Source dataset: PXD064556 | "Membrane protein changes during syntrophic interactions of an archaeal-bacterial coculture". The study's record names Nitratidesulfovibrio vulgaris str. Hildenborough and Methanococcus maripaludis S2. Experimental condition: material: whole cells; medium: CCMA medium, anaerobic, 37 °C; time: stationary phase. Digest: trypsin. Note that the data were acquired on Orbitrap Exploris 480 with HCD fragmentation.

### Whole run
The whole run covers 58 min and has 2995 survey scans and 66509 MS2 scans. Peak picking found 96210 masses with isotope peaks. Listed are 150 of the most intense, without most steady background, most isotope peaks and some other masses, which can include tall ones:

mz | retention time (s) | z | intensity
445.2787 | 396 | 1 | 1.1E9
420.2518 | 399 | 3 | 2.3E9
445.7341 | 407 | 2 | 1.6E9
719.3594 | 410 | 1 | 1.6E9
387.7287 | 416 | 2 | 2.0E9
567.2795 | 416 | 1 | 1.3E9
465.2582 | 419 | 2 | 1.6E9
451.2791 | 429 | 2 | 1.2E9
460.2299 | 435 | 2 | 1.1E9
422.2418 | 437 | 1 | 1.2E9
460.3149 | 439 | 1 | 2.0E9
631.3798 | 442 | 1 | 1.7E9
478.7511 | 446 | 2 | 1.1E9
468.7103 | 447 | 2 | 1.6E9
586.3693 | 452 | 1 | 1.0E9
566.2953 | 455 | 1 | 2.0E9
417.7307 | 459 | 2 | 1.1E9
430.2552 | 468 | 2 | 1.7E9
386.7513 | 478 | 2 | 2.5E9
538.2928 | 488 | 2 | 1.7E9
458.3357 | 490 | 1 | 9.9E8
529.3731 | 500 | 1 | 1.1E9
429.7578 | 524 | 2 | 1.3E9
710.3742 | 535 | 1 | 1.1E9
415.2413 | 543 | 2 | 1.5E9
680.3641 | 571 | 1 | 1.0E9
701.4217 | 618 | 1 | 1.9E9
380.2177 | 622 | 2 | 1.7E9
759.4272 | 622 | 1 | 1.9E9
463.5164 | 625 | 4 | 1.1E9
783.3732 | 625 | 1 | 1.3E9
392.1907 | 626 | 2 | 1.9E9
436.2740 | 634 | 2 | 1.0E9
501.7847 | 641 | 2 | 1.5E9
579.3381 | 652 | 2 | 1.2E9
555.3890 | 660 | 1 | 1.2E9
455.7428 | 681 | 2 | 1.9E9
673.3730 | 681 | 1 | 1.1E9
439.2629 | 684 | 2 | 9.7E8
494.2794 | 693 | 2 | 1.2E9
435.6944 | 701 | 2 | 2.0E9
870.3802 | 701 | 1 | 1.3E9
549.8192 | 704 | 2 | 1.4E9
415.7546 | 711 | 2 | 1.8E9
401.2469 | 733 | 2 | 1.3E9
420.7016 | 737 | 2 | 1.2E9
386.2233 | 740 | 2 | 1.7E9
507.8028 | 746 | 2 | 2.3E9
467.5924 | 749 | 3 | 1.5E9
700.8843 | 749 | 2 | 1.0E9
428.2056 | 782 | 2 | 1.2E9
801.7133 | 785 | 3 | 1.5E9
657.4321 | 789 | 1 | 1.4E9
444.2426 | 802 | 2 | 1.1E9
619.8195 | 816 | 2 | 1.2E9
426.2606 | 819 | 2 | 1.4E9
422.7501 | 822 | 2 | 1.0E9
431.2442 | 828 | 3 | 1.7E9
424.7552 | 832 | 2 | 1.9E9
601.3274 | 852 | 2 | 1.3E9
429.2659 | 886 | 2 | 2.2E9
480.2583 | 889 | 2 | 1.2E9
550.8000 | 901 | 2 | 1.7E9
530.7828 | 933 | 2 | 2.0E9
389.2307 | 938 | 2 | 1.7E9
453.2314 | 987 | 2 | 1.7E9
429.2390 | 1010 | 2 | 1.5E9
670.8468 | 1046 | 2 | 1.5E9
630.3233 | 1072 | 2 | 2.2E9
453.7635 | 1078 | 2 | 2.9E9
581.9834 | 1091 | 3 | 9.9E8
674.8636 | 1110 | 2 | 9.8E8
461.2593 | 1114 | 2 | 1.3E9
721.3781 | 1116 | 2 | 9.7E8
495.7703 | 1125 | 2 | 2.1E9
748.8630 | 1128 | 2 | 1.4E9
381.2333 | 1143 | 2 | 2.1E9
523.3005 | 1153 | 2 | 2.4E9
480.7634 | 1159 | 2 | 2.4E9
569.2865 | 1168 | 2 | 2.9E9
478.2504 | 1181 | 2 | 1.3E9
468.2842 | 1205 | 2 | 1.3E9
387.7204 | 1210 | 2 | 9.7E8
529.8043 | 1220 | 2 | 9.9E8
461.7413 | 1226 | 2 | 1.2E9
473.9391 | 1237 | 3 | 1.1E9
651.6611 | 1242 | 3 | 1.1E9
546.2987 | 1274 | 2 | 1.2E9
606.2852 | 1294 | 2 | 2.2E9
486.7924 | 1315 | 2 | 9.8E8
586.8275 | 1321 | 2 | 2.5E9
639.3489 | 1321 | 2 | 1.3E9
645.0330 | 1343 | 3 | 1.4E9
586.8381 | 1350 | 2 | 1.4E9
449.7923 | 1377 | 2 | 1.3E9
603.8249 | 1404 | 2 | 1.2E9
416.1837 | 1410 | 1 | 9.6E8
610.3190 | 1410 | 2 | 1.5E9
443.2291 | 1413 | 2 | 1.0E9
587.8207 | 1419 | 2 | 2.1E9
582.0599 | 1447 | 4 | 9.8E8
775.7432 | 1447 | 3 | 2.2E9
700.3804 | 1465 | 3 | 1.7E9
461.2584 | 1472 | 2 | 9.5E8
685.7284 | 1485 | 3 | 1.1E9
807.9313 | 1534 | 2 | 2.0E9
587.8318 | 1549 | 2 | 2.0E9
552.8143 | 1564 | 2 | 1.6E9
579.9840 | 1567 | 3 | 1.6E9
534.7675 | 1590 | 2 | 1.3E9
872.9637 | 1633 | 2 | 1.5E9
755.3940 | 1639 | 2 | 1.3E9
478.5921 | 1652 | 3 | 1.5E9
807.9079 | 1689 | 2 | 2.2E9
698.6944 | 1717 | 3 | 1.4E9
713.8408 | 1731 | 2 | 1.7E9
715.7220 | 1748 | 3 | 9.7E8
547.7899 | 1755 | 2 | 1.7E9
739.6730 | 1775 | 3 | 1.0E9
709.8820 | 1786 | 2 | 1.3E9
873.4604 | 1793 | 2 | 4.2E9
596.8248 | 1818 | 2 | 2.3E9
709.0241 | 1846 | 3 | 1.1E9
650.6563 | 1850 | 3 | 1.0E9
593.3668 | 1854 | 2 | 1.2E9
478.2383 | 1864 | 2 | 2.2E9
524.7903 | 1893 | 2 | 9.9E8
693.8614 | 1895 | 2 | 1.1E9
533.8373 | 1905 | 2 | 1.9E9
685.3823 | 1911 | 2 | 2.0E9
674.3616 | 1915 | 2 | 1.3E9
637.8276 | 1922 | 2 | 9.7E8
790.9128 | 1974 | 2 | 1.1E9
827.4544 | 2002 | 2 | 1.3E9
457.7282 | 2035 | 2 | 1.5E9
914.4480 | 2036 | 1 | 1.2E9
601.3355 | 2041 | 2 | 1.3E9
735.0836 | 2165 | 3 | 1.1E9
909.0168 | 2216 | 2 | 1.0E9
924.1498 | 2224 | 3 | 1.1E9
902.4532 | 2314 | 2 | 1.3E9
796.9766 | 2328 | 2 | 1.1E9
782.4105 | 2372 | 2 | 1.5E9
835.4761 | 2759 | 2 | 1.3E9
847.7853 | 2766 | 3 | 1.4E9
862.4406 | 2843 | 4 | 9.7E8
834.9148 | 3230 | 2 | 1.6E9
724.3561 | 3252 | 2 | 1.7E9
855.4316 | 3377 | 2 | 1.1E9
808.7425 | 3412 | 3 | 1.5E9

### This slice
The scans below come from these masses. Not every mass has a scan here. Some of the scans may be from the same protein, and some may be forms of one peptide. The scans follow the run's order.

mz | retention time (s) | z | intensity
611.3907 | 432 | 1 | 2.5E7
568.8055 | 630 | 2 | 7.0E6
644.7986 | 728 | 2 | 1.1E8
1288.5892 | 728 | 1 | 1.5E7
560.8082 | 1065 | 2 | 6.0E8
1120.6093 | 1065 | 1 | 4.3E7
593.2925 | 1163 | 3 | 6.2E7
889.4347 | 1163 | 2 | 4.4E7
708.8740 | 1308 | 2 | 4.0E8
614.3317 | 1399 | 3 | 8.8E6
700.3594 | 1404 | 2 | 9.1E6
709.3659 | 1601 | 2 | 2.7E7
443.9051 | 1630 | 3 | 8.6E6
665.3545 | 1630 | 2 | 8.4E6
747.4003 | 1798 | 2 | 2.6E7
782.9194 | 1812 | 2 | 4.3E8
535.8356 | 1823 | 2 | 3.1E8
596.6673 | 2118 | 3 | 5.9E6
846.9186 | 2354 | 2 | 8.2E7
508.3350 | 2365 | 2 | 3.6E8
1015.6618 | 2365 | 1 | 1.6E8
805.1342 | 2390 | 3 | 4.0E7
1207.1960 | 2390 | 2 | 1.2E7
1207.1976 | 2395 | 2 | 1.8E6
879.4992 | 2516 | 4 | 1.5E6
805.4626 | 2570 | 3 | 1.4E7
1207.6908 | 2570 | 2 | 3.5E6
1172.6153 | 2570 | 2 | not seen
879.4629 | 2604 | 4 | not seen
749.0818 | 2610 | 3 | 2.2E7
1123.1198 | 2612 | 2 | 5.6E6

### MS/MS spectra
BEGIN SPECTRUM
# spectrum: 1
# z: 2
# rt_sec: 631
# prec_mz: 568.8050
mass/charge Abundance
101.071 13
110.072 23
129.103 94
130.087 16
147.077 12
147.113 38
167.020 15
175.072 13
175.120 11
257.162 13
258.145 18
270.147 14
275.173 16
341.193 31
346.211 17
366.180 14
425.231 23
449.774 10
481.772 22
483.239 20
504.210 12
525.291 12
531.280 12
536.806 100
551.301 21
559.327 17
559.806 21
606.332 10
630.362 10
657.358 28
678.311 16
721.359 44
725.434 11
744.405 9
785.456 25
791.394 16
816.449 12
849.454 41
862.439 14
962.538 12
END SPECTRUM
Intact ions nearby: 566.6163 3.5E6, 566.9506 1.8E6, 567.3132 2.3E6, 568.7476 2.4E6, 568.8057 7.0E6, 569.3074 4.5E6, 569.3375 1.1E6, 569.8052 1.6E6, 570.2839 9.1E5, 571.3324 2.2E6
Potential peptides: {"SSIKDM(+15.99)IAQK": "confident"}
Source protein: Thioredoxin (trx, Q72B01, Nitratidesulfovibrio vulgaris)
Peak labels:
101.07 immonium Q
129.10 y1-H2O
130.09 y1-NH3
147.08 a2
147.11 y1
175.07 b2
257.16 y2-H2O
258.15 y2-NH3
270.15 b3-H2O
275.17 y2
346.21 y3
425.23 y7++
449.77 y8-CH4SO++
481.77 y8++
525.29 y9++
531.28 b5
536.81 prec-CH4SO++
606.33 y5
657.36 y6-CH4SO
678.31 b6
721.36 y6
785.46 y7-CH4SO
791.39 b7
849.45 y7
862.44 b8
962.54 y8

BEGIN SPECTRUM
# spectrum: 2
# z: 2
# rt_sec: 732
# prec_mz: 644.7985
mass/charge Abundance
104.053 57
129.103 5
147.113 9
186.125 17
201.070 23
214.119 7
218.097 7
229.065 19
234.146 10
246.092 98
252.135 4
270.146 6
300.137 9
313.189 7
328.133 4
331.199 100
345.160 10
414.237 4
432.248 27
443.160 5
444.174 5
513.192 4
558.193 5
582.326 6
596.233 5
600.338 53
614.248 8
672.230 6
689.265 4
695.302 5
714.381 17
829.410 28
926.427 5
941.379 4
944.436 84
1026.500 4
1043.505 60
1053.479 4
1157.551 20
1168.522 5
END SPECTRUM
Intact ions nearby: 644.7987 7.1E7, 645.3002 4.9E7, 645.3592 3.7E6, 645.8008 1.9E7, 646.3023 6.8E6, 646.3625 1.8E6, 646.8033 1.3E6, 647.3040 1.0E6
Potential peptides: {"MNVDDNPATPSK": "confident"}
Source protein: Thioredoxin (trx, Q72B01, Nitratidesulfovibrio vulgaris)
Peak labels:
104.05 immonium M
129.10 y1-H2O
147.11 y1
186.13 int NV-CO
214.12 int NV
218.10 a2
229.07 b2-NH3
234.15 y2
246.09 b2
252.14 int PAT-H2O
270.15 int PAT
313.19 y3-H2O
328.13 b3-NH3
331.20 y3
345.16 b3
414.24 y4-H2O
432.25 y4
443.16 b4-NH3
444.17 int NVDD
558.19 b5-NH3
582.33 y6-H2O
600.34 y6
672.23 b6-NH3
689.27 b6
714.38 y7
829.41 y8
926.43 y9-H2O
941.38 b9-NH3
944.44 y9
1043.51 y10
1157.55 y11

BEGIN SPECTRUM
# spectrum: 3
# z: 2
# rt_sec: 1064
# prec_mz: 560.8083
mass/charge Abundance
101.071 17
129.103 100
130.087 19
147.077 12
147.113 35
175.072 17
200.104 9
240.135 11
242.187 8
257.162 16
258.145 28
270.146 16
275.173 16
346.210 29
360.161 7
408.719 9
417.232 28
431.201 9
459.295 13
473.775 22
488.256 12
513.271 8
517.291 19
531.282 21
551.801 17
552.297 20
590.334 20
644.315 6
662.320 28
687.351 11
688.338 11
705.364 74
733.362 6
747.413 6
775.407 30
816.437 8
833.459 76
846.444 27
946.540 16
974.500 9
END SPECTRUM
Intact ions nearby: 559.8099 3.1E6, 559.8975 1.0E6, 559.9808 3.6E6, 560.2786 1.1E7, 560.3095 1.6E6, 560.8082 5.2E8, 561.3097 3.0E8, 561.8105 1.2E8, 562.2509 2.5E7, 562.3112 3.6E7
Relative to scan 1, the neutral mass is about 15.99 Da lighter. Shared peaks include scan 1's b2, b5, y1, y2 and y3. Moved by the same mass: scan 1's b6 to 662.32, b7 to 775.41, b8 to 846.44, y5 to 590.33, y6 to 705.36.
Potential peptides: {"SSIKDMIAQK": "confident"}
Source protein: Thioredoxin (trx, Q72B01, Nitratidesulfovibrio vulgaris)
Peak labels:
101.07 immonium Q
129.10 y1-H2O
130.09 y1-NH3
147.08 a2
147.11 y1
175.07 b2
200.10 int AQ
242.19 int IK
257.16 y2-H2O
258.15 y2-NH3
270.15 b3-H2O
275.17 y2
346.21 y3
360.16 int DMI
408.72 y7-NH3++
417.23 y7++
431.20 int DMIA
459.30 y4
473.78 y8++
488.26 int IKDM
513.27 b5-H2O
517.29 y9++
531.28 b5
551.80 prec-H2O++
552.30 prec-NH3++
590.33 y5
644.32 b6-H2O
662.32 b6
687.35 y6-H2O
688.34 y6-NH3
705.36 y6
747.41 a7
775.41 b7
816.44 y7-NH3
833.46 y7
846.44 b8
946.54 y8
974.50 b9

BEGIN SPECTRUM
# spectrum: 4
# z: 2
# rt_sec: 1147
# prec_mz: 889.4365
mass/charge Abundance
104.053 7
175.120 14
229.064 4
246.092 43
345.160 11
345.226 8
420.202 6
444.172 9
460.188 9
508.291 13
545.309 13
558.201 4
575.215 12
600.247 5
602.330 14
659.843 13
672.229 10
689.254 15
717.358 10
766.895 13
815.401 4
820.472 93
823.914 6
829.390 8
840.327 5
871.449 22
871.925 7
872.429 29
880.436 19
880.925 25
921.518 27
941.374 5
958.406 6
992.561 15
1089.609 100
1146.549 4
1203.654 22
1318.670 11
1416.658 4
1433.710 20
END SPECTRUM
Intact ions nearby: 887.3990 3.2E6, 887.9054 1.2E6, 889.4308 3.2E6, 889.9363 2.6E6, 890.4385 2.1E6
Relative to scan 2, the neutral mass is about 489.28 Da heavier. Recurring here: scan 2's b2, b3 and b6. Shifted by that mass: that scan's y3 to 820.47 (y7 here), y4 to 921.52 (y8 here), y6 to 1089.61 (y10 here), y7 to 1203.65 (y11 here), y8 to 1318.67 (y12 here).
Potential peptides: {"MNVDDNPATPSKYGIR": "confident"}
Source protein: Thioredoxin (trx, Q72B01, Nitratidesulfovibrio vulgaris)
Peak labels:
104.05 immonium M
175.12 y1
229.06 b2-NH3
246.09 b2
345.16 b3
345.23 y3
444.17 int NVDD
460.19 b4
508.29 y4
545.31 y10++
575.22 b5
602.33 y11++
659.84 y12++
672.23 b6-NH3
689.25 b6
717.36 y13++
766.90 y14++
815.40 y15-NH3++
820.47 y7
823.91 y15++
840.33 b8-NH3
880.44 prec-H2O++
880.93 prec-NH3++
921.52 y8
941.37 b9-NH3
958.41 b9
992.56 y9
1089.61 y10
1203.65 y11
1318.67 y12
1433.71 y13

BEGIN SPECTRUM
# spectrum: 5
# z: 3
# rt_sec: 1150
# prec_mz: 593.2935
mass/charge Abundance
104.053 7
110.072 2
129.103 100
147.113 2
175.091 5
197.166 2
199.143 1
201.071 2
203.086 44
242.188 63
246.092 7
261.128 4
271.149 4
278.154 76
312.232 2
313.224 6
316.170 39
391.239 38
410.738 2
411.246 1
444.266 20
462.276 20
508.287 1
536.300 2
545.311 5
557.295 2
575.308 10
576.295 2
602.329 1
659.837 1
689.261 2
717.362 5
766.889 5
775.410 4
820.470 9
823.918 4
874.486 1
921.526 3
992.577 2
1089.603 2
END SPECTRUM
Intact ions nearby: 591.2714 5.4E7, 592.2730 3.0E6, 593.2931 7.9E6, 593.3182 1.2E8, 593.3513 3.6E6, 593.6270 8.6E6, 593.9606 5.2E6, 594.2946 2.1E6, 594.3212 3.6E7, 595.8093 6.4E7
The same neutral mass as scan 4, in a different charge state and at about the same time. The peaks in common include scan 4's y8, y10, y10++, y11++, y12++, y13++, y14++ and y15++.
Potential peptides: {"MNVDDNPATPSKYGIR": "probable"}
Source protein: Thioredoxin (trx, Q72B01, Nitratidesulfovibrio vulgaris)
Peak labels:
104.05 immonium M
246.09 b2
410.74 y7++
508.29 y4
536.30 y10-H2O++
545.31 y10++
602.33 y11++
659.84 y12++
689.26 b6
717.36 y13++
766.89 y14++
820.47 y7
823.92 y15++
921.53 y8
1089.60 y10

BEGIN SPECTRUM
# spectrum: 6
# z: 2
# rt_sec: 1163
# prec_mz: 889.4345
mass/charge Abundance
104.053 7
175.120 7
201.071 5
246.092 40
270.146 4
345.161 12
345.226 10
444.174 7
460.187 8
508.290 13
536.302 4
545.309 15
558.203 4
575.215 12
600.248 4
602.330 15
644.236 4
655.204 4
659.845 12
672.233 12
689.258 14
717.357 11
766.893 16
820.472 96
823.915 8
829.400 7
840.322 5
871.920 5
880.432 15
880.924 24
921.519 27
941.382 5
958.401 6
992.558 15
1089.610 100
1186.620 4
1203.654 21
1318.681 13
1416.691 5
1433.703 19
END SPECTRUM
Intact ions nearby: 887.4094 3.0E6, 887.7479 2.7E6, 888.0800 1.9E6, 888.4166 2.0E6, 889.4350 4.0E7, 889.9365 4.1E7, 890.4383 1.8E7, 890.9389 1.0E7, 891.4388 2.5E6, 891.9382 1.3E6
The same precursor as scan 4 and at about the same time. The peaks in common include that scan's y11, y11++, y12, y12++, y13, y13++, y14++ and y15++.
Potential peptides: {"MNVDDNPATPSKYGIR": "confident"}
Source protein: Thioredoxin (trx, Q72B01, Nitratidesulfovibrio vulgaris)
Peak labels:
104.05 immonium M
175.12 y1
246.09 b2
270.15 int PAT
345.16 b3
345.23 y3
444.17 int NVDD
460.19 b4
508.29 y4
536.30 y10-H2O++
545.31 y10++
575.22 b5
602.33 y11++
659.85 y12++
672.23 b6-NH3
689.26 b6
717.36 y13++
766.89 y14++
820.47 y7
823.92 y15++
840.32 b8-NH3
880.43 prec-H2O++
880.92 prec-NH3++
921.52 y8
958.40 b9
992.56 y9
1089.61 y10
1186.62 y11-NH3
1203.65 y11
1318.68 y12
1416.69 y13-NH3
1433.70 y13

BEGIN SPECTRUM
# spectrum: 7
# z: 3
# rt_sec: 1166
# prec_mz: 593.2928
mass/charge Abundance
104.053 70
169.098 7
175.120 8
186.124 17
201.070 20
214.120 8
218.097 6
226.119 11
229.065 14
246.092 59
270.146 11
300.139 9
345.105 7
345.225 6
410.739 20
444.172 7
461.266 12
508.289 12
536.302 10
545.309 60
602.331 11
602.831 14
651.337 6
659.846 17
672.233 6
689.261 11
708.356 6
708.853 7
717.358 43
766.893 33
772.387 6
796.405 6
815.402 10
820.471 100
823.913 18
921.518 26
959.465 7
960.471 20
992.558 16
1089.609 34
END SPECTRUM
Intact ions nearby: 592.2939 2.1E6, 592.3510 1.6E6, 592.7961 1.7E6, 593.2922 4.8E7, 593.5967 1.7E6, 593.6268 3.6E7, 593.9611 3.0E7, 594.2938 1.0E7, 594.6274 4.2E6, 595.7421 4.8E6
The same neutral mass as scan 4, at another charge and at about the same time. Shared peaks include that scan's y9, y10, y10++, y11++, y12++, y13++, y14++ and y15++.
Potential peptides: {"MNVDDNPATPSKYGIR": "confident"}
Source protein: Thioredoxin (trx, Q72B01, Nitratidesulfovibrio vulgaris)
Peak labels:
104.05 immonium M
169.10 int PA
175.12 y1
186.12 int NV-CO
214.12 int NV
218.10 a2
229.07 b2-NH3
246.09 b2
270.15 int PAT
345.11 int DDN
345.23 y3
410.74 y7++
444.17 int NVDD
461.27 y8++
508.29 y4
536.30 y10-H2O++
545.31 y10++
602.33 y11++
602.83 y11++ iso1
651.34 y12-NH3++
659.85 y12++
672.23 b6-NH3
689.26 b6
708.36 y13-H2O++
708.85 y13-H2O++ iso1
717.36 y13++
766.89 y14++
815.40 y15-NH3++
820.47 y7
823.91 y15++
921.52 y8
992.56 y9
1089.61 y10

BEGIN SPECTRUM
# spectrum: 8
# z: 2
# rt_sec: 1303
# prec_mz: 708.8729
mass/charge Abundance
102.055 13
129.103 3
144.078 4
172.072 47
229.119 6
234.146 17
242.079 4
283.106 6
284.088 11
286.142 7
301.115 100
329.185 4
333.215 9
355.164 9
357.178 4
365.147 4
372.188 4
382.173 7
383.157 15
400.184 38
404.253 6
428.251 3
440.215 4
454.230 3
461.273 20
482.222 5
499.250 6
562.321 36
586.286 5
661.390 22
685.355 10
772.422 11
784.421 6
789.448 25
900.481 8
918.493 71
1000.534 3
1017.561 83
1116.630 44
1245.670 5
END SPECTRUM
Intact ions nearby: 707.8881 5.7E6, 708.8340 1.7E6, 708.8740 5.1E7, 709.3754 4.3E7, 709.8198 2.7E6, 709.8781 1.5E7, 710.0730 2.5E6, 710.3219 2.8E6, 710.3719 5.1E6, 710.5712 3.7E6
Potential peptides: {"NGEVVEQVTGAVSK": "confident"}
Source protein: Thioredoxin (trx, Q72B01, Nitratidesulfovibrio vulgaris)
Peak labels:
102.06 immonium E
129.10 y1-H2O
144.08 a2
172.07 b2
229.12 int EV
234.15 y2
283.11 b3-H2O
284.09 b3-NH3
286.14 int GEV
301.12 b3
329.19 int QVT
333.22 y3
357.18 int VEQ
372.19 a4
382.17 b4-H2O
383.16 b4-NH3
400.18 b4
404.25 y4
461.27 y5
482.22 b5-NH3
499.25 b5
562.32 y6
661.39 y7
772.42 y8-NH3
789.45 y8
900.48 y9-H2O
918.49 y9
1000.53 y10-NH3
1017.56 y10
1116.63 y11
1245.67 y12

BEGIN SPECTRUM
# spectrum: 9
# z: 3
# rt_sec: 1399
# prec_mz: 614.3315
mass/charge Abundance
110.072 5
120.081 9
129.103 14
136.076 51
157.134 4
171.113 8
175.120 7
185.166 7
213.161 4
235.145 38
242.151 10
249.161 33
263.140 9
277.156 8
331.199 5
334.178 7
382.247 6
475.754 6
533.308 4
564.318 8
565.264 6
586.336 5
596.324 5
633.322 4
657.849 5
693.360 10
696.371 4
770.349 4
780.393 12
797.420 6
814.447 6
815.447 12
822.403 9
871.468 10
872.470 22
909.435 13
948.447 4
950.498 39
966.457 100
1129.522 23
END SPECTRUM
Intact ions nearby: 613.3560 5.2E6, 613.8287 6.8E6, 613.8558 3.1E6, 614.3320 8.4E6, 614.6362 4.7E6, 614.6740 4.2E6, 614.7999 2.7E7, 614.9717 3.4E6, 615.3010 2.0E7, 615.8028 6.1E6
Potential peptides: {"VLIVKMNVDDNPATPSK": "probable"}
Source protein: Thioredoxin (trx, Q72B01, Nitratidesulfovibrio vulgaris)
Peak labels:
129.10 y1-H2O
185.17 a2
213.16 b2
331.20 y3
564.32 b10++
696.37 y7-H2O
871.47 y16++
Probably mixed in: VYGSEEFIER, charge 2, m/z 614.80; its peaks: y1 175.12, b2 263.14, y5 693.36, y6 822.40, y7 909.44, y8 966.46, y9 1129.52

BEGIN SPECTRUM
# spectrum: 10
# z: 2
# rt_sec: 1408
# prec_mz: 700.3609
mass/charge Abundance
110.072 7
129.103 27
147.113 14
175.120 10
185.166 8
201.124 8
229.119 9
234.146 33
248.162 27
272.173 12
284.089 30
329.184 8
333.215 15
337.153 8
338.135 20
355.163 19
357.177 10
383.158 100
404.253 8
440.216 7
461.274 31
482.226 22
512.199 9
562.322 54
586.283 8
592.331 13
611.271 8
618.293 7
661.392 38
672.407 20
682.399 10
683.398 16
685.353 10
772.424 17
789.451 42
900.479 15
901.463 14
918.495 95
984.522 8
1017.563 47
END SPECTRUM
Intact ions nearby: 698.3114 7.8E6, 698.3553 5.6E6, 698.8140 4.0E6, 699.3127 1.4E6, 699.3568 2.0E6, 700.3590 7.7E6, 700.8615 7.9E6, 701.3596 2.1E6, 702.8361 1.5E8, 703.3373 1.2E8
Against scan 8, the neutral mass is about 17.02 Da lighter. The peaks in common include that scan's y3, y4, y5, y6, y7, y8, y9 and y10. Moved by the same mass: that scan's b3 to 284.09, b4 to 383.16, b5 to 482.23.
Potential peptides: {"N(-17.03)GEVVEQVTGAVSK": "likely"}
Source protein: Thioredoxin (trx, Q72B01, Nitratidesulfovibrio vulgaris), if the peptide is right
Peak labels:
129.10 y1-H2O
147.11 y1
201.12 int VT
229.12 int EV
234.15 y2
284.09 b3
329.18 int QVT
333.22 y3
355.16 a4
357.18 int VEQ
383.16 b4
404.25 y4
461.27 y5
482.23 b5
562.32 y6
611.27 b6
661.39 y7
772.42 y8-NH3
789.45 y8
900.48 y9-H2O
901.46 y9-NH3
918.50 y9
1017.56 y10

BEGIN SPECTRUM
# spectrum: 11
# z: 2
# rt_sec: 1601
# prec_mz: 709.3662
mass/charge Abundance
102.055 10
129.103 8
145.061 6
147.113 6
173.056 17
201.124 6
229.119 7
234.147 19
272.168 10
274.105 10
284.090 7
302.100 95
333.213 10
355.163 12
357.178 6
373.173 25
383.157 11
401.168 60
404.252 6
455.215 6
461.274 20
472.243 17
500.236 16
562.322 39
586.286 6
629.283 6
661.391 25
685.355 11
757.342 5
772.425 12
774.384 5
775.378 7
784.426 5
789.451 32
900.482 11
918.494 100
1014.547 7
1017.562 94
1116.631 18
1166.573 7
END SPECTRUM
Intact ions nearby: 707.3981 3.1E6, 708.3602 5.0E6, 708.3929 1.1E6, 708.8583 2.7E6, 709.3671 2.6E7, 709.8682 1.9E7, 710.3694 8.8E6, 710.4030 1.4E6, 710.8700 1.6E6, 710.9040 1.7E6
Against scan 8, this peptide measures about 0.99 Da heavier. Recurring here: scan 8's y4, y5, y6, y7, y8, y9, y10 and y11. Shifted by that mass: that scan's b2 to 173.06, b3 to 302.10, b4 to 401.17, b5 to 500.24.
Potential peptides: {"N(+0.98)GEVVEQVTGAVSK": "confident"}
Source protein: Thioredoxin (trx, Q72B01, Nitratidesulfovibrio vulgaris)
Peak labels:
102.06 immonium E
129.10 y1-H2O
145.06 a2
147.11 y1
173.06 b2
201.12 int VT
229.12 int EV
234.15 y2
274.11 a3
284.09 b3-H2O
302.10 b3
333.21 y3
357.18 int VEQ
373.17 a4
383.16 b4-H2O
401.17 b4
404.25 y4
461.27 y5
472.24 a5
500.24 b5
562.32 y6
629.28 b6
661.39 y7
757.34 b7
772.43 y8-NH3
789.45 y8
900.48 y9-H2O
918.49 y9
1017.56 y10
1116.63 y11
1166.57 b12-H2O

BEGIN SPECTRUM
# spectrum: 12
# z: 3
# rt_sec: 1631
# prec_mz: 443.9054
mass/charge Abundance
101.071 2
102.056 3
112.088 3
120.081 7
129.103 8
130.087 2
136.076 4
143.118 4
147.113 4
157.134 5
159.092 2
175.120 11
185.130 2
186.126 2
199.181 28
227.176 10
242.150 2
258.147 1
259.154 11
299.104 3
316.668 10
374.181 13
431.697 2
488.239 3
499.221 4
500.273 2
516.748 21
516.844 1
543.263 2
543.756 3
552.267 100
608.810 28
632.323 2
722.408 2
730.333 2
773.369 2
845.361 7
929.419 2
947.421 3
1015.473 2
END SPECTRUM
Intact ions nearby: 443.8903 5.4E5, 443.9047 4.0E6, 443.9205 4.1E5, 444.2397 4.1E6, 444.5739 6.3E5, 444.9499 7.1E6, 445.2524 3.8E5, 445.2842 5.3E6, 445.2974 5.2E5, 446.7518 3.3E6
Potential peptides: {"LLAGLDDDWRR": "confident"}
Source protein: Heptosyltransferase family protein (DVU_0411, Q72F07, Nitratidesulfovibrio vulgaris)
Peak labels:
112.09 immonium R-NH3
157.13 int LA-CO
159.09 immonium W
175.12 y1
185.13 int LA
199.18 a2
227.18 b2
242.15 int LAG
259.15 y3++
316.67 y4++
374.18 y5++
431.70 y6++
488.24 y7++
500.27 y3-NH3
516.75 y8++
543.26 y9-H2O++
543.76 y9-NH3++
552.27 y9++
608.81 y10++
632.32 y4
730.33 y5-NH3
845.36 y6-NH3

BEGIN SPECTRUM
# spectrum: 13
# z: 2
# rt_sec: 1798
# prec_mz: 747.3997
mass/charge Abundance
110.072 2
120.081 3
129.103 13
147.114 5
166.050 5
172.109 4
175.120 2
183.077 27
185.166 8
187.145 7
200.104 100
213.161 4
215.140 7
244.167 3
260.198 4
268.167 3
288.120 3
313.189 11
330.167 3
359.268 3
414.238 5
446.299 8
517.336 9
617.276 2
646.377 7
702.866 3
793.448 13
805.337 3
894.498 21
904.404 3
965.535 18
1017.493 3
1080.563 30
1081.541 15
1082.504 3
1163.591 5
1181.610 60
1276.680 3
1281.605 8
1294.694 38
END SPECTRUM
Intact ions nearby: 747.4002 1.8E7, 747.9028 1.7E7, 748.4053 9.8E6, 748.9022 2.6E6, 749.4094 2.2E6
Potential peptides: {"AQITDATFEASVLK": "confident"}
Source protein: Thioredoxin (trx, Q72B01, Nitratidesulfovibrio vulgaris)
Peak labels:
120.08 immonium F
129.10 y1-H2O
147.11 y1
172.11 a2
183.08 b2-NH3
185.17 int VL-CO
187.15 int IT-CO
200.10 b2
213.16 int VL
215.14 int IT
260.20 y2
288.12 int TDA
313.19 b3
330.17 int ITD
359.27 y3
414.24 b4
446.30 y4
517.34 y5
646.38 y6
793.45 y7
894.50 y8
965.54 y9
1080.56 y10
1163.59 y11-H2O
1181.61 y11
1276.68 y12-H2O
1294.69 y12

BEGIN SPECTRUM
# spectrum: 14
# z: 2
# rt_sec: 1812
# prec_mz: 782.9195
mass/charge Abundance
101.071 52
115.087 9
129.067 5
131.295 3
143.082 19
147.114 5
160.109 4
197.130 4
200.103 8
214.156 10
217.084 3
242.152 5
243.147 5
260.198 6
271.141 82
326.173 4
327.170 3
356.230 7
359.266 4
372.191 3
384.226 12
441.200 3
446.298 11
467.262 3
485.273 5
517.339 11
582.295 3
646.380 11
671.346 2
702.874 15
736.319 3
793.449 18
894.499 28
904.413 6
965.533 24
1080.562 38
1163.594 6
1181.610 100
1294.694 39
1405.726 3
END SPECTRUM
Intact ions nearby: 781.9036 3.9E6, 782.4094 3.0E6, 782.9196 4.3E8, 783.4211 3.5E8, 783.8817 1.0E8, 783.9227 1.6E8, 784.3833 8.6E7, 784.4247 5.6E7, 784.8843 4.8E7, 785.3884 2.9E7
Relative to scan 13, the neutral mass is about 71.04 Da heavier. Recurring here: scan 13's y5, y6, y7, y8, y9, y10, y11 and y12. Shifted by that mass: scan 13's b2 to 271.14 (b3 here), b3 to 384.23 (b4 here), b4 to 485.27 (b5 here).
Potential peptides: {"AAQITDATFEASVLK": "confident"}
Source protein: Thioredoxin (trx, Q72B01, Nitratidesulfovibrio vulgaris)
Peak labels:
101.07 immonium Q
115.09 a2
143.08 b2
147.11 y1
200.10 int AQ
214.16 int QI-CO
217.08 int TD
242.15 int QI
243.15 a3
260.20 y2
271.14 b3
356.23 a4
359.27 y3
384.23 b4
446.30 y4
467.26 b5-H2O
485.27 b5
517.34 y5
582.30 b6-H2O
646.38 y6
702.87 y13-H2O++
793.45 y7
894.50 y8
965.53 y9
1080.56 y10
1163.59 y11-H2O
1181.61 y11
1294.69 y12
1405.73 y13-NH3

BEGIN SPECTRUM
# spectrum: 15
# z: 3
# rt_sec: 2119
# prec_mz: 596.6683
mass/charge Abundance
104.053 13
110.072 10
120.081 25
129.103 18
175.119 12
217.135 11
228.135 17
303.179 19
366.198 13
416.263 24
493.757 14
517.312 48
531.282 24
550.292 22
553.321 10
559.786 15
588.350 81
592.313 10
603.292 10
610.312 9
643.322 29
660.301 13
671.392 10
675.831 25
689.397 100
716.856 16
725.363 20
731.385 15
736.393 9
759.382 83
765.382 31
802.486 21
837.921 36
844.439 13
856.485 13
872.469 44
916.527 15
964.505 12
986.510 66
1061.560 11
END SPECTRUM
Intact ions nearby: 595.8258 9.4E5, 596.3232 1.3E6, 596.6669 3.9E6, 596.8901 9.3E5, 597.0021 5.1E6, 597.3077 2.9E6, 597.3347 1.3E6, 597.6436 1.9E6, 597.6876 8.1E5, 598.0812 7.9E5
Potential peptides: {"SFRPDGVLNLTATLAGR": "confident"}
Source protein: Heptosyltransferase family protein (DVU_0411, Q72F07, Nitratidesulfovibrio vulgaris)
Peak labels:
120.08 immonium F
175.12 y1
228.14 int LN
303.18 y3
416.26 y4
493.76 b9++
517.31 y5
588.35 y6
592.31 b11-NH3++
603.29 b5
671.39 y7-H2O
689.40 y7
731.39 a7
759.38 b7
802.49 y8
872.47 b8
916.53 y9
986.51 b9

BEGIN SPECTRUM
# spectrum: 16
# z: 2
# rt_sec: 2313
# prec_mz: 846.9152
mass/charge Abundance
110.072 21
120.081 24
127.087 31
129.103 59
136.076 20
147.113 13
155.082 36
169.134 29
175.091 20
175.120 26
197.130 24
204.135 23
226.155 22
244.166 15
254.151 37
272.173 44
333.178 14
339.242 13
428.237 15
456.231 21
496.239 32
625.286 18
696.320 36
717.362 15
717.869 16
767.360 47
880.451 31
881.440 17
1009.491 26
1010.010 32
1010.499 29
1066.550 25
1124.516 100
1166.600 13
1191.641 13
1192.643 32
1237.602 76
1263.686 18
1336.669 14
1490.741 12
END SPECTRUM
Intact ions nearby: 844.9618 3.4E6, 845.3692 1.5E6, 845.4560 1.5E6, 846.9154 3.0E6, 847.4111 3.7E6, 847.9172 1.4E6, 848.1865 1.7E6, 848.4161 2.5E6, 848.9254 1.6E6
Potential peptides: {"AMGPVIDELAAEYEGK": "confident"}
Source protein: Thioredoxin (trx, Q72B01, Nitratidesulfovibrio vulgaris)
Peak labels:
127.09 int GP-CO
129.10 y1-H2O
136.08 immonium Y
147.11 y1
155.08 int GP
169.13 int PV-CO
175.09 a2
197.13 int PV
204.14 y2
254.15 int GPV
333.18 y3
428.24 a5
456.23 b5
496.24 y4
625.29 y5
696.32 y6
717.36 y13++
717.87 y13++ iso1
767.36 y7
880.45 y8
1009.49 y9
1010.50 y9 iso1
1124.52 y10
1237.60 y11
1336.67 y12
1490.74 y14

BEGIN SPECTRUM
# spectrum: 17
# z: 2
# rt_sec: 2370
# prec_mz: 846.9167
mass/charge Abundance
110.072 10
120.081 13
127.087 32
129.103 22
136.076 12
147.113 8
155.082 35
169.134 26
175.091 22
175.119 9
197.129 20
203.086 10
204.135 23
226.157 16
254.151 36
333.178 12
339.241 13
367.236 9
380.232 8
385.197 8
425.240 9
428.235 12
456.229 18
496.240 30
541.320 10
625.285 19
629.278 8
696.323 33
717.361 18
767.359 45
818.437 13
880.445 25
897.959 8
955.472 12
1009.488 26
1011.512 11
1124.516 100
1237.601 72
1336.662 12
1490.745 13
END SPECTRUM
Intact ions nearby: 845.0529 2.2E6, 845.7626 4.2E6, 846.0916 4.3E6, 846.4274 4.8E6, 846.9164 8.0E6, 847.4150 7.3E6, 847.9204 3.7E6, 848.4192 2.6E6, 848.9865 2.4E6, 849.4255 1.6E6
Same precursor as scan 16. Recurring here: that scan's y7, y8, y9, y10, y11, y12, y13++ and y14.
Potential peptides: {"AMGPVIDELAAEYEGK": "confident"}
Source protein: Thioredoxin (trx, Q72B01, Nitratidesulfovibrio vulgaris)
Peak labels:
127.09 int GP-CO
129.10 y1-H2O
136.08 immonium Y
147.11 y1
155.08 int GP
169.13 int PV-CO
175.09 a2
197.13 int PV
203.09 b2
204.14 y2
254.15 int GPV
333.18 y3
367.24 int GPVI
425.24 int PVID
428.24 a5
456.23 b5
496.24 y4
625.29 y5
696.32 y6
717.36 y13++
767.36 y7
880.45 y8
1009.49 y9
1124.52 y10
1237.60 y11
1336.66 y12
1490.75 y14

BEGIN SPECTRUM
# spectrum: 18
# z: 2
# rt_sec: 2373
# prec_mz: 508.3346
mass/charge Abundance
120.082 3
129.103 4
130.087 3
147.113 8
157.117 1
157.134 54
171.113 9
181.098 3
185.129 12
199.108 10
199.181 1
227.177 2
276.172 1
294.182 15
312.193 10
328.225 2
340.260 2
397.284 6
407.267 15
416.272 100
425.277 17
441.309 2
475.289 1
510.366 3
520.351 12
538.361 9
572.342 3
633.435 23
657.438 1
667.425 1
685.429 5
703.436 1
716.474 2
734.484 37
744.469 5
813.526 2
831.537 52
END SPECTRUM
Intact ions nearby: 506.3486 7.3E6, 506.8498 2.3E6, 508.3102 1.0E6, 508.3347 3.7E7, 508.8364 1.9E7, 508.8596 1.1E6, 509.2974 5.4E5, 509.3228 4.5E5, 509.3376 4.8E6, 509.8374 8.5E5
Potential peptides: {"AIPTLILFK": "confident"}
Source protein: Thioredoxin (trx, Q72B01, Nitratidesulfovibrio vulgaris)
Peak labels:
120.08 immonium F
129.10 y1-H2O
130.09 y1-NH3
147.11 y1
157.13 a2
171.11 int PT-CO
181.10 int PT-H2O
185.13 b2
199.11 int PT
199.18 int LI-CO
227.18 int LI
276.17 y2-H2O
294.18 y2
312.19 int IPT
328.23 int TLI
340.26 int LIL
407.27 y3
416.27 y7++
425.28 int IPTL
441.31 int TLIL
520.35 y4
538.36 int PTLIL
633.44 y5
685.43 int PTLILF
716.47 y6-H2O
734.48 y6
813.53 y7-H2O
831.54 y7

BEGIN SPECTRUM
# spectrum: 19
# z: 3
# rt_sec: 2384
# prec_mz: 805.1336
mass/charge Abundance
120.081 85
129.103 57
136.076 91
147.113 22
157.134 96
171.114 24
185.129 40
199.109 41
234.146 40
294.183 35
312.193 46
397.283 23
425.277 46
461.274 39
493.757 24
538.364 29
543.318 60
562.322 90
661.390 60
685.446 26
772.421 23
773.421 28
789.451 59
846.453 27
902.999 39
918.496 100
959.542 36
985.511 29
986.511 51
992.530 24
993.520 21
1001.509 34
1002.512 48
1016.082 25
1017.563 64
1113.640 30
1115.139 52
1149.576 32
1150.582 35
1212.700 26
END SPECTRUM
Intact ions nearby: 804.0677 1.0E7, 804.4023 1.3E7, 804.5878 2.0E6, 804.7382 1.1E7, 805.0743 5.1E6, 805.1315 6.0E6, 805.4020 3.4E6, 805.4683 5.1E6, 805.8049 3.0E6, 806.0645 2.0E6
Compared with scan 8, the neutral mass is about 996.65 Da heavier. Recurring here: that scan's y2, y5, y6, y7, y8, y9 and y10.
Potential peptides: {"AIPTLILFKNGEVVEQVTGAVSK": "confident"}
Source protein: Thioredoxin (trx, Q72B01, Nitratidesulfovibrio vulgaris)
Peak labels:
120.08 immonium F
129.10 y1-H2O
147.11 y1
157.13 a2
171.11 int AV
185.13 b2
199.11 int PT
234.15 y2
294.18 int IPT-H2O
312.19 int IPT
425.28 int IPTL
461.27 y5
538.36 int PTLIL
562.32 y6
661.39 y7
772.42 y8-NH3
789.45 y8
846.45 y16++
903.00 y17++
918.50 y9
959.54 y18++
1016.08 y19++
1017.56 y10
1115.14 y21++

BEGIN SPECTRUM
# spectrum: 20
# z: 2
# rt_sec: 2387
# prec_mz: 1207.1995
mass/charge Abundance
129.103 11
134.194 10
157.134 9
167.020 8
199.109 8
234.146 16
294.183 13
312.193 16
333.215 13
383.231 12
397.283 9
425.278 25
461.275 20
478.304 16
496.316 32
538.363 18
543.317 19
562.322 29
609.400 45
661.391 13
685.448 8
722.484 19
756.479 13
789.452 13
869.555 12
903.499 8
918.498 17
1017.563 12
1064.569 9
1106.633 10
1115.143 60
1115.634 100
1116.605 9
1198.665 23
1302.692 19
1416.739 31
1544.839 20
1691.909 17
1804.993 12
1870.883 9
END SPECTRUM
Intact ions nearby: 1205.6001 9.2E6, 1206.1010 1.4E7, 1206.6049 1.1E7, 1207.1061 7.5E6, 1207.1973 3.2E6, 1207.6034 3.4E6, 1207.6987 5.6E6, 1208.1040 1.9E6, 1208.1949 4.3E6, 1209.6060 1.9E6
Same neutral mass as scan 19, at another charge and at about the same time. Shared peaks include that scan's y2, y5, y6, y7, y8, y9, y10 and y21++.
Potential peptides: {"AIPTLILFKNGEVVEQVTGAVSK": "confident"}
Source protein: Thioredoxin (trx, Q72B01, Nitratidesulfovibrio vulgaris)
Peak labels:
129.10 y1-H2O
157.13 a2
199.11 int PT
234.15 y2
294.18 int IPT-H2O
312.19 int IPT
333.22 y3
383.23 b4
425.28 int IPTL
461.28 y5
478.30 b5-H2O
496.32 b5
538.36 int PTLIL
562.32 y6
609.40 b6
661.39 y7
722.48 b7
789.45 y8
869.56 b8
918.50 y9
1017.56 y10
1115.14 y21++
1302.69 y13
1416.74 y14
1544.84 y15
1691.91 y16
1804.99 y17

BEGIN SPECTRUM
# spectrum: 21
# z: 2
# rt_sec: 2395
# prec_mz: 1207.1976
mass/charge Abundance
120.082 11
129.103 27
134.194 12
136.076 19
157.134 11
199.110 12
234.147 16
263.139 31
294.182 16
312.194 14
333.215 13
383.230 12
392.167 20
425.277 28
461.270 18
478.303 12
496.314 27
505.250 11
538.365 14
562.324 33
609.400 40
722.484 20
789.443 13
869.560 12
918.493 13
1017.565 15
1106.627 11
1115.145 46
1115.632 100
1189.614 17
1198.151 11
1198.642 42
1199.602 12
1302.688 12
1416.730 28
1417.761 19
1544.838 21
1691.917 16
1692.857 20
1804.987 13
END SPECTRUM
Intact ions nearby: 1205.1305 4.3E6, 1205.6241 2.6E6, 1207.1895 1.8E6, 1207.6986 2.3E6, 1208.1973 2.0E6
Same neutral mass as scan 19, in a different charge state and at about the same time. The peaks in common include scan 19's y2, y5, y6, y8, y9, y10 and y21++.
Potential peptides: {"AIPTLILFKNGEVVEQVTGAVSK": "confident"}
Source protein: Thioredoxin (trx, Q72B01, Nitratidesulfovibrio vulgaris)
Peak labels:
120.08 immonium F
129.10 y1-H2O
157.13 a2
199.11 int PT
234.15 y2
294.18 int IPT-H2O
312.19 int IPT
333.22 y3
383.23 b4
425.28 int IPTL
461.27 y5
478.30 b5-H2O
496.31 b5
538.37 int PTLIL
562.32 y6
609.40 b6
722.48 b7
789.44 y8
869.56 b8
918.49 y9
1017.57 y10
1106.63 y21-NH3++
1115.15 y21++
1302.69 y13
1416.73 y14
1544.84 y15
1691.92 y16
1804.99 y17

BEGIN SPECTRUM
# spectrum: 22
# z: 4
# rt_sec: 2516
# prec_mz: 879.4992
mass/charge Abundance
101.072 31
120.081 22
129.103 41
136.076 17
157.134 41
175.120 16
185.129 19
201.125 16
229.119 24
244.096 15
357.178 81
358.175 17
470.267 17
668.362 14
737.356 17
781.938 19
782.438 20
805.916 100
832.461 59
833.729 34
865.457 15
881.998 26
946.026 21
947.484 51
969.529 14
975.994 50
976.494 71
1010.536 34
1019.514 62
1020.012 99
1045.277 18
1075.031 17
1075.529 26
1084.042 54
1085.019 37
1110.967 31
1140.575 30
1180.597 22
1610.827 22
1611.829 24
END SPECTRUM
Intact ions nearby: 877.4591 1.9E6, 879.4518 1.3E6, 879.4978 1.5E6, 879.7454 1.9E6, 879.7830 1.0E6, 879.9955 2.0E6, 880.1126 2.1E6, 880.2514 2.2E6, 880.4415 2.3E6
Potential peptides: {"AIPTLILFKNGEVVEQVTGAVSKSSIKDMIAQK": "probable"}
Source protein: Thioredoxin (trx, Q72B01, Nitratidesulfovibrio vulgaris)
Peak labels:
101.07 immonium Q
120.08 immonium F
129.10 y1-H2O
157.13 a2
185.13 b2
668.36 y12++
781.94 y15++
782.44 y15++ iso1
832.46 y16++
882.00 y17++
946.03 y18++
969.53 y27+++
1010.54 y19++
1110.97 y31+++
Probably mixed in: LDQLESGPWPSFVSDIKQEAAYR, charge 3, m/z 879.45; its peaks: y1 175.12, b2 229.12, b3 357.18, b4 470.27, y7 865.46, y10 1180.60, y14 1610.83

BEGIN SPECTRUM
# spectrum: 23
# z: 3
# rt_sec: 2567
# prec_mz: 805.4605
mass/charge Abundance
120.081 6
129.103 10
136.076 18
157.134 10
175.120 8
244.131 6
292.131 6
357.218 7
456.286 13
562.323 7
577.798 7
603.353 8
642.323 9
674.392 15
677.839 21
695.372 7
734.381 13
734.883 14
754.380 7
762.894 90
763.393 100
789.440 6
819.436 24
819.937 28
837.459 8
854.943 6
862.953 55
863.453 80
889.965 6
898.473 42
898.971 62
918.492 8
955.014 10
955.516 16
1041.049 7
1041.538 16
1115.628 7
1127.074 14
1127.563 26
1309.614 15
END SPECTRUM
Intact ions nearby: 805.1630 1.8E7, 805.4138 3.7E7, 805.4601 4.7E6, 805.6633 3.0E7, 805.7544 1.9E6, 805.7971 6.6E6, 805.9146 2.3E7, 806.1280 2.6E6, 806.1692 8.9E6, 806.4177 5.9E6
Potential peptides: {"AIPTLILFKN(+0.98)GEVVEQVTGAVSK": "possible"}
Source protein: Thioredoxin (trx, Q72B01, Nitratidesulfovibrio vulgaris), if the peptide is right
Peak labels:
120.08 immonium F
129.10 y1-H2O
157.13 a2
562.32 y6
789.44 y8
918.49 y9
1115.63 y21++

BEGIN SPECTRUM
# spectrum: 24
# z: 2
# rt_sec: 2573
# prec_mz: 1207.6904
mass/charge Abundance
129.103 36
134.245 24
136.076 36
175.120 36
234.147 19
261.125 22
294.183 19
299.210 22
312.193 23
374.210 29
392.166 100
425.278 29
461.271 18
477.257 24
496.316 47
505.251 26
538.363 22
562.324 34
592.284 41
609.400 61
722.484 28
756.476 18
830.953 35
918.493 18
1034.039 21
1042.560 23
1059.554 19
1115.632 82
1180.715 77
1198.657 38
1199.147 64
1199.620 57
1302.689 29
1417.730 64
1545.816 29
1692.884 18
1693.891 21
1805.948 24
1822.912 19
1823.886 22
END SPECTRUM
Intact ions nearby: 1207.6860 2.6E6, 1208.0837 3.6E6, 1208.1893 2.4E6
Compared with scan 20, this peptide measures about 0.98 Da heavier. The peaks in common include scan 20's b5, b6, b7, y2, y5, y6, y9 and y13. Shifted by that mass, divided by the ion's charge: that scan's y14 to 1417.73, y15 to 1545.82, y16 to 1692.88, y17 to 1805.95, y21++ to 1115.63.
Potential peptides: {"AIPTLILFKN(+0.98)GEVVEQVTGAVSK": "confident"}
Source protein: Thioredoxin (trx, Q72B01, Nitratidesulfovibrio vulgaris)
Peak labels:
129.10 y1-H2O
234.15 y2
294.18 int IPT-H2O
312.19 int IPT
425.28 int IPTL
461.27 y5
496.32 b5
538.36 int PTLIL
562.32 y6
609.40 b6
722.48 b7
918.49 y9
1115.63 y21++
1302.69 y13
1417.73 y14
1545.82 y15
1692.88 y16
1693.89 y16 iso1
1805.95 y17

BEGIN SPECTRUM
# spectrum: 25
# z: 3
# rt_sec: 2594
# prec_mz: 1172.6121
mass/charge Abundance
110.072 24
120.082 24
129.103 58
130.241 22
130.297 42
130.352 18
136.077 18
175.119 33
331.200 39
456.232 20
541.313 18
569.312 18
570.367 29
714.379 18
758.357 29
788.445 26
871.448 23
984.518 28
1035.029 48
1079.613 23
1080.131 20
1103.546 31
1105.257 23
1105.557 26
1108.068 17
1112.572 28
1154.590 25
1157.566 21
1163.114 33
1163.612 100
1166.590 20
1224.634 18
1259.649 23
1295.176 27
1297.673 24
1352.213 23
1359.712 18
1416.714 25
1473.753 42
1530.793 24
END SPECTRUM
Potential peptides: {"AMGPVIDELAAEYEGKVLIVKMNVDDNPATPSK with an M+1 precursor": "probable"}
Source protein: Thioredoxin (trx, Q72B01, Nitratidesulfovibrio vulgaris)
Peak labels:
129.10 y1-H2O
136.08 immonium Y
331.20 y3
456.23 b5
569.31 b6
714.38 y7
871.45 y16++
1157.57 y11
1166.59 prec-NH3+++
1259.65 y23++
1295.18 y24++
1416.71 y13
1473.75 y27++

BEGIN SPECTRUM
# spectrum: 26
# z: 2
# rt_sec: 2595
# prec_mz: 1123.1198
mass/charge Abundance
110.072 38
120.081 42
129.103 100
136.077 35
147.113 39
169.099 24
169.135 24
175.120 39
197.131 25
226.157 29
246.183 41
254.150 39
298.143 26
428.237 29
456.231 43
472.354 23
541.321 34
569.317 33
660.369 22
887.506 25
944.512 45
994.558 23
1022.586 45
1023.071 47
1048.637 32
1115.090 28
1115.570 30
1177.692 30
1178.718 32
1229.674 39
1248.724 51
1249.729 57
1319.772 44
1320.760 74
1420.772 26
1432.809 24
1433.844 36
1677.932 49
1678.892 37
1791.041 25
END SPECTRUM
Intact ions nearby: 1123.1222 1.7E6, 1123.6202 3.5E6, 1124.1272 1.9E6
Against scan 17, this peptide measures about 552.41 Da heavier. The peaks in common include scan 17's b5 and y1. Shifted by that mass: scan 17's y4 to 1048.64 (y9 here), y5 to 1177.69 (y10 here), y6 to 1248.72 (y11 here), y7 to 1319.77 (y12 here).
Potential peptides: {"AMGPVIDELAAEYEGKVLIVK": "probable"}
Source protein: Thioredoxin (trx, Q72B01, Nitratidesulfovibrio vulgaris)
Peak labels:
129.10 y1-H2O
136.08 immonium Y
147.11 y1
246.18 y2
254.15 int GPV
428.24 a5
456.23 b5
472.35 y4
541.32 a6
569.32 b6
1048.64 y9
1177.69 y10
1248.72 y11
1249.73 y11 iso1
1319.77 y12

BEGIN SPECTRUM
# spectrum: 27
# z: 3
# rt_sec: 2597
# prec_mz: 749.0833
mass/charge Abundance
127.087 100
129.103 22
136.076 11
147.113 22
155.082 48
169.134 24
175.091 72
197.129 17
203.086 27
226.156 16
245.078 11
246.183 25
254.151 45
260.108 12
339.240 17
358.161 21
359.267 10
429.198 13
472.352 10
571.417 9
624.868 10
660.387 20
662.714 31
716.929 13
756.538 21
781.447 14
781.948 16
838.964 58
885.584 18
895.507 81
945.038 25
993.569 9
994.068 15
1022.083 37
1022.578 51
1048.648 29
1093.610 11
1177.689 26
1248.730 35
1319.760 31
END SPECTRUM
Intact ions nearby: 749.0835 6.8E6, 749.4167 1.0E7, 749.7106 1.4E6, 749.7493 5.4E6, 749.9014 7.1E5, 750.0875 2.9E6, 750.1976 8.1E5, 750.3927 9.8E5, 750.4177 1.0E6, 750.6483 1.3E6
Same neutral mass as scan 26, at another charge and at about the same time. Shared peaks include scan 26's y1, y2, y4, y9, y10, y11 and y12.
Potential peptides: {"AMGPVIDELAAEYEGKVLIVK": "confident"}
Source protein: Thioredoxin (trx, Q72B01, Nitratidesulfovibrio vulgaris)
Peak labels:
127.09 int GP-CO
129.10 y1-H2O
136.08 immonium Y
147.11 y1
155.08 int GP
169.13 int PV-CO
175.09 a2
197.13 int PV
203.09 b2
245.08 int DE
246.18 y2
254.15 int GPV
260.11 b3
358.16 int IDE
359.27 y3
429.20 int DELA
472.35 y4
571.42 y5
624.87 y11++
660.39 y12++
662.71 y18+++
716.93 y13++
756.54 y7
781.45 y14++
781.95 y14++ iso1
838.96 y15++
885.58 y8
895.51 y16++
945.04 y17++
993.57 y18++
994.07 y18++ iso1
1022.08 y19++
1022.58 y19++ iso1
1048.65 y9
1177.69 y10
1248.73 y11
1319.76 y12

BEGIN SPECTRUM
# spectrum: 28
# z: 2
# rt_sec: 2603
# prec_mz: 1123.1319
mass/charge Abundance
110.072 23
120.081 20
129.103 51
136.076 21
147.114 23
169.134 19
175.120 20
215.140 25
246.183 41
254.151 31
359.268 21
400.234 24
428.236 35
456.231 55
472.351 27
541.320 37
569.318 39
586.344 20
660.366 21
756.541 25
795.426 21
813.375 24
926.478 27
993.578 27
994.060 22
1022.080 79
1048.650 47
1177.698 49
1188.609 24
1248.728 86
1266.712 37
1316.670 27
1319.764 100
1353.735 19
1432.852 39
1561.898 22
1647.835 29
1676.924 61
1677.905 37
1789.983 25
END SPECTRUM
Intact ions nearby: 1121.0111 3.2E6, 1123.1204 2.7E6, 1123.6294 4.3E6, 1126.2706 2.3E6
Same neutral mass as scan 27, in a different charge state and at about the same time. Recurring here: that scan's y4, y7, y9, y10, y11, y12, y18++ and y19++.
Potential peptides: {"AMGPVIDELAAEYEGKVLIVK": "probable"}
Source protein: Thioredoxin (trx, Q72B01, Nitratidesulfovibrio vulgaris)
Peak labels:
129.10 y1-H2O
136.08 immonium Y
147.11 y1
246.18 y2
254.15 int GPV
359.27 y3
428.24 a5
456.23 b5
472.35 y4
541.32 a6
569.32 b6
756.54 y7
926.48 b9
993.58 y18++
1022.08 y19++
1048.65 y9
1177.70 y10
1248.73 y11
1319.76 y12
1432.85 y13
1561.90 y14
1676.92 y15

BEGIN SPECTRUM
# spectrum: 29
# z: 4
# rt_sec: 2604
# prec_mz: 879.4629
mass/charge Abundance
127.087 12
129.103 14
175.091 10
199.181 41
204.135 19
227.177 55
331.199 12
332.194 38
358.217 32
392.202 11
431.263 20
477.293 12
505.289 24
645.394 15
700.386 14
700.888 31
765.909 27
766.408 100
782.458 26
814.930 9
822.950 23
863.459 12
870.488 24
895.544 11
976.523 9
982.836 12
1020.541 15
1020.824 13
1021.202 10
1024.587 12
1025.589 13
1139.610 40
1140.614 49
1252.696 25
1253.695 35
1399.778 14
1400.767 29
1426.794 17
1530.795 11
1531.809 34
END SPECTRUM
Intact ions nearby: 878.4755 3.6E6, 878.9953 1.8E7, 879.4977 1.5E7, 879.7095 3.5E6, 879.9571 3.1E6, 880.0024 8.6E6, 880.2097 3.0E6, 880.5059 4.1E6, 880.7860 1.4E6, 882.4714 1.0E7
Potential peptides: {"AMGPVIDELAAEYEGKVLIVKMNVDDNPATPSK": "possible"}
Source protein: Thioredoxin (trx, Q72B01, Nitratidesulfovibrio vulgaris), if the peptide is right
Peak labels:
129.10 y1-H2O
175.09 a2
331.20 y3
814.93 y15++
976.52 y18-NH3++
982.84 y27+++
1020.54 y28+++

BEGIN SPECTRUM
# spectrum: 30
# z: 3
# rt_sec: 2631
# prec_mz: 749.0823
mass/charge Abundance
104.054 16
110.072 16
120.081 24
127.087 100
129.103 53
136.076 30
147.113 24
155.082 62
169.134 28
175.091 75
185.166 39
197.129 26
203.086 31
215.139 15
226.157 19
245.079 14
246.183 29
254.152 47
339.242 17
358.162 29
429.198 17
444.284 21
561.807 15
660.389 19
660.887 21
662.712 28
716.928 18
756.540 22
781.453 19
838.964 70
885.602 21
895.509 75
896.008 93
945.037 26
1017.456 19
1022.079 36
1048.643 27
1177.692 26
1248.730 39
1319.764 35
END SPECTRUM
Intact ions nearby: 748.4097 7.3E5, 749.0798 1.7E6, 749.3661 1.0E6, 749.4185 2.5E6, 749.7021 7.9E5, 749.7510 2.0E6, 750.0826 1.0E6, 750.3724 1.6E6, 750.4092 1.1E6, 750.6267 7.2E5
Same neutral mass as scan 26, at another charge. Recurring here: that scan's y1, y2, y9, y10, y11 and y12.
Potential peptides: {"AMGPVIDELAAEYEGKVLIVK": "confident"}
Source protein: Thioredoxin (trx, Q72B01, Nitratidesulfovibrio vulgaris)
Peak labels:
104.05 immonium M
127.09 int GP-CO
129.10 y1-H2O
136.08 immonium Y
147.11 y1
155.08 int GP
169.13 int PV-CO
175.09 a2
197.13 int PV
203.09 b2
245.08 int DE
246.18 y2
254.15 int GPV
358.16 int IDE
429.20 int DELA
660.39 y12++
660.89 y12++ iso1
662.71 y18+++
716.93 y13++
756.54 y7
781.45 y14++
838.96 y15++
895.51 y16++
896.01 y16++ iso1
945.04 y17++
1022.08 y19++
1048.64 y9
1177.69 y10
1248.73 y11
1319.76 y12

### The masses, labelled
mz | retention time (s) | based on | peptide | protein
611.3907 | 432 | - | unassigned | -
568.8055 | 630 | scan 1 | SSIKDM(+15.99)IAQK | trx
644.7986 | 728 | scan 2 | MNVDDNPATPSK | trx
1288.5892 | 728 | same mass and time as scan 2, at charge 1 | MNVDDNPATPSK | trx
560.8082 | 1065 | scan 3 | SSIKDMIAQK | trx
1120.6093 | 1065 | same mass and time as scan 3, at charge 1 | SSIKDMIAQK | trx
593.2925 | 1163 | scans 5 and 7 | MNVDDNPATPSKYGIR | trx
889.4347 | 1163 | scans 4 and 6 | MNVDDNPATPSKYGIR | trx
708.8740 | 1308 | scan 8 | NGEVVEQVTGAVSK | trx
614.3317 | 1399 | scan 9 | VLIVKMNVDDNPATPSK | trx
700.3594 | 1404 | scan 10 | N(-17.03)GEVVEQVTGAVSK (uncertain) | trx, if the peptide is right
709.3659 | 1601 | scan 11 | N(+0.98)GEVVEQVTGAVSK | trx
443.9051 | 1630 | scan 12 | LLAGLDDDWRR | Heptosyltransferase family protein (Q72F07)
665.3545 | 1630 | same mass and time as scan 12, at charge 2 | LLAGLDDDWRR | Heptosyltransferase family protein (Q72F07)
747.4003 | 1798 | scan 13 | AQITDATFEASVLK | trx
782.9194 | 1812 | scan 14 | AAQITDATFEASVLK | trx
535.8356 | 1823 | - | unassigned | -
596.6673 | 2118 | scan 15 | SFRPDGVLNLTATLAGR | Heptosyltransferase family protein (Q72F07)
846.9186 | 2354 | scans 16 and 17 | AMGPVIDELAAEYEGK | trx
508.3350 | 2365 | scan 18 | AIPTLILFK | trx
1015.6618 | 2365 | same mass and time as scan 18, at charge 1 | AIPTLILFK | trx
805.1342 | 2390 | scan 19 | AIPTLILFKNGEVVEQVTGAVSK | trx
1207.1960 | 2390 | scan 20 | AIPTLILFKNGEVVEQVTGAVSK | trx
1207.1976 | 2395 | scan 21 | AIPTLILFKNGEVVEQVTGAVSK | trx
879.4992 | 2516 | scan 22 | AIPTLILFKNGEVVEQVTGAVSKSSIKDMIAQK | trx
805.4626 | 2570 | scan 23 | AIPTLILFKN(+0.98)GEVVEQVTGAVSK (only a guess) | trx, if the peptide is right
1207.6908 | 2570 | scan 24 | AIPTLILFKN(+0.98)GEVVEQVTGAVSK | trx
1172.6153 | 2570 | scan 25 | AMGPVIDELAAEYEGKVLIVKMNVDDNPATPSK with an M+1 precursor | trx
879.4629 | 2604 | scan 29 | AMGPVIDELAAEYEGKVLIVKMNVDDNPATPSK (uncertain) | trx, if the peptide is right
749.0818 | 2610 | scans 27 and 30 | AMGPVIDELAAEYEGKVLIVK | trx
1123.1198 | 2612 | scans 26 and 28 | AMGPVIDELAAEYEGKVLIVK | trx

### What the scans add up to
- Scans 1, 2, 3, 4, 5, 6, 7, 8, 9, 11, 13, 14, 16, 17, 18, 19, 20, 21, 22, 24, 25, 26, 27, 28 and 30: 13 peptides of Thioredoxin (trx, Q72B01, Nitratidesulfovibrio vulgaris). These scans cover residues 2-16 and 35-104 of its 107 residues. Scans 10, 23 and 29 may belong here too.
- Scans 12 and 15: 2 peptides of Heptosyltransferase family protein (DVU_0411, Q72F07, Nitratidesulfovibrio vulgaris). These scans cover residues 60-70 and 85-101 of its 557 residues.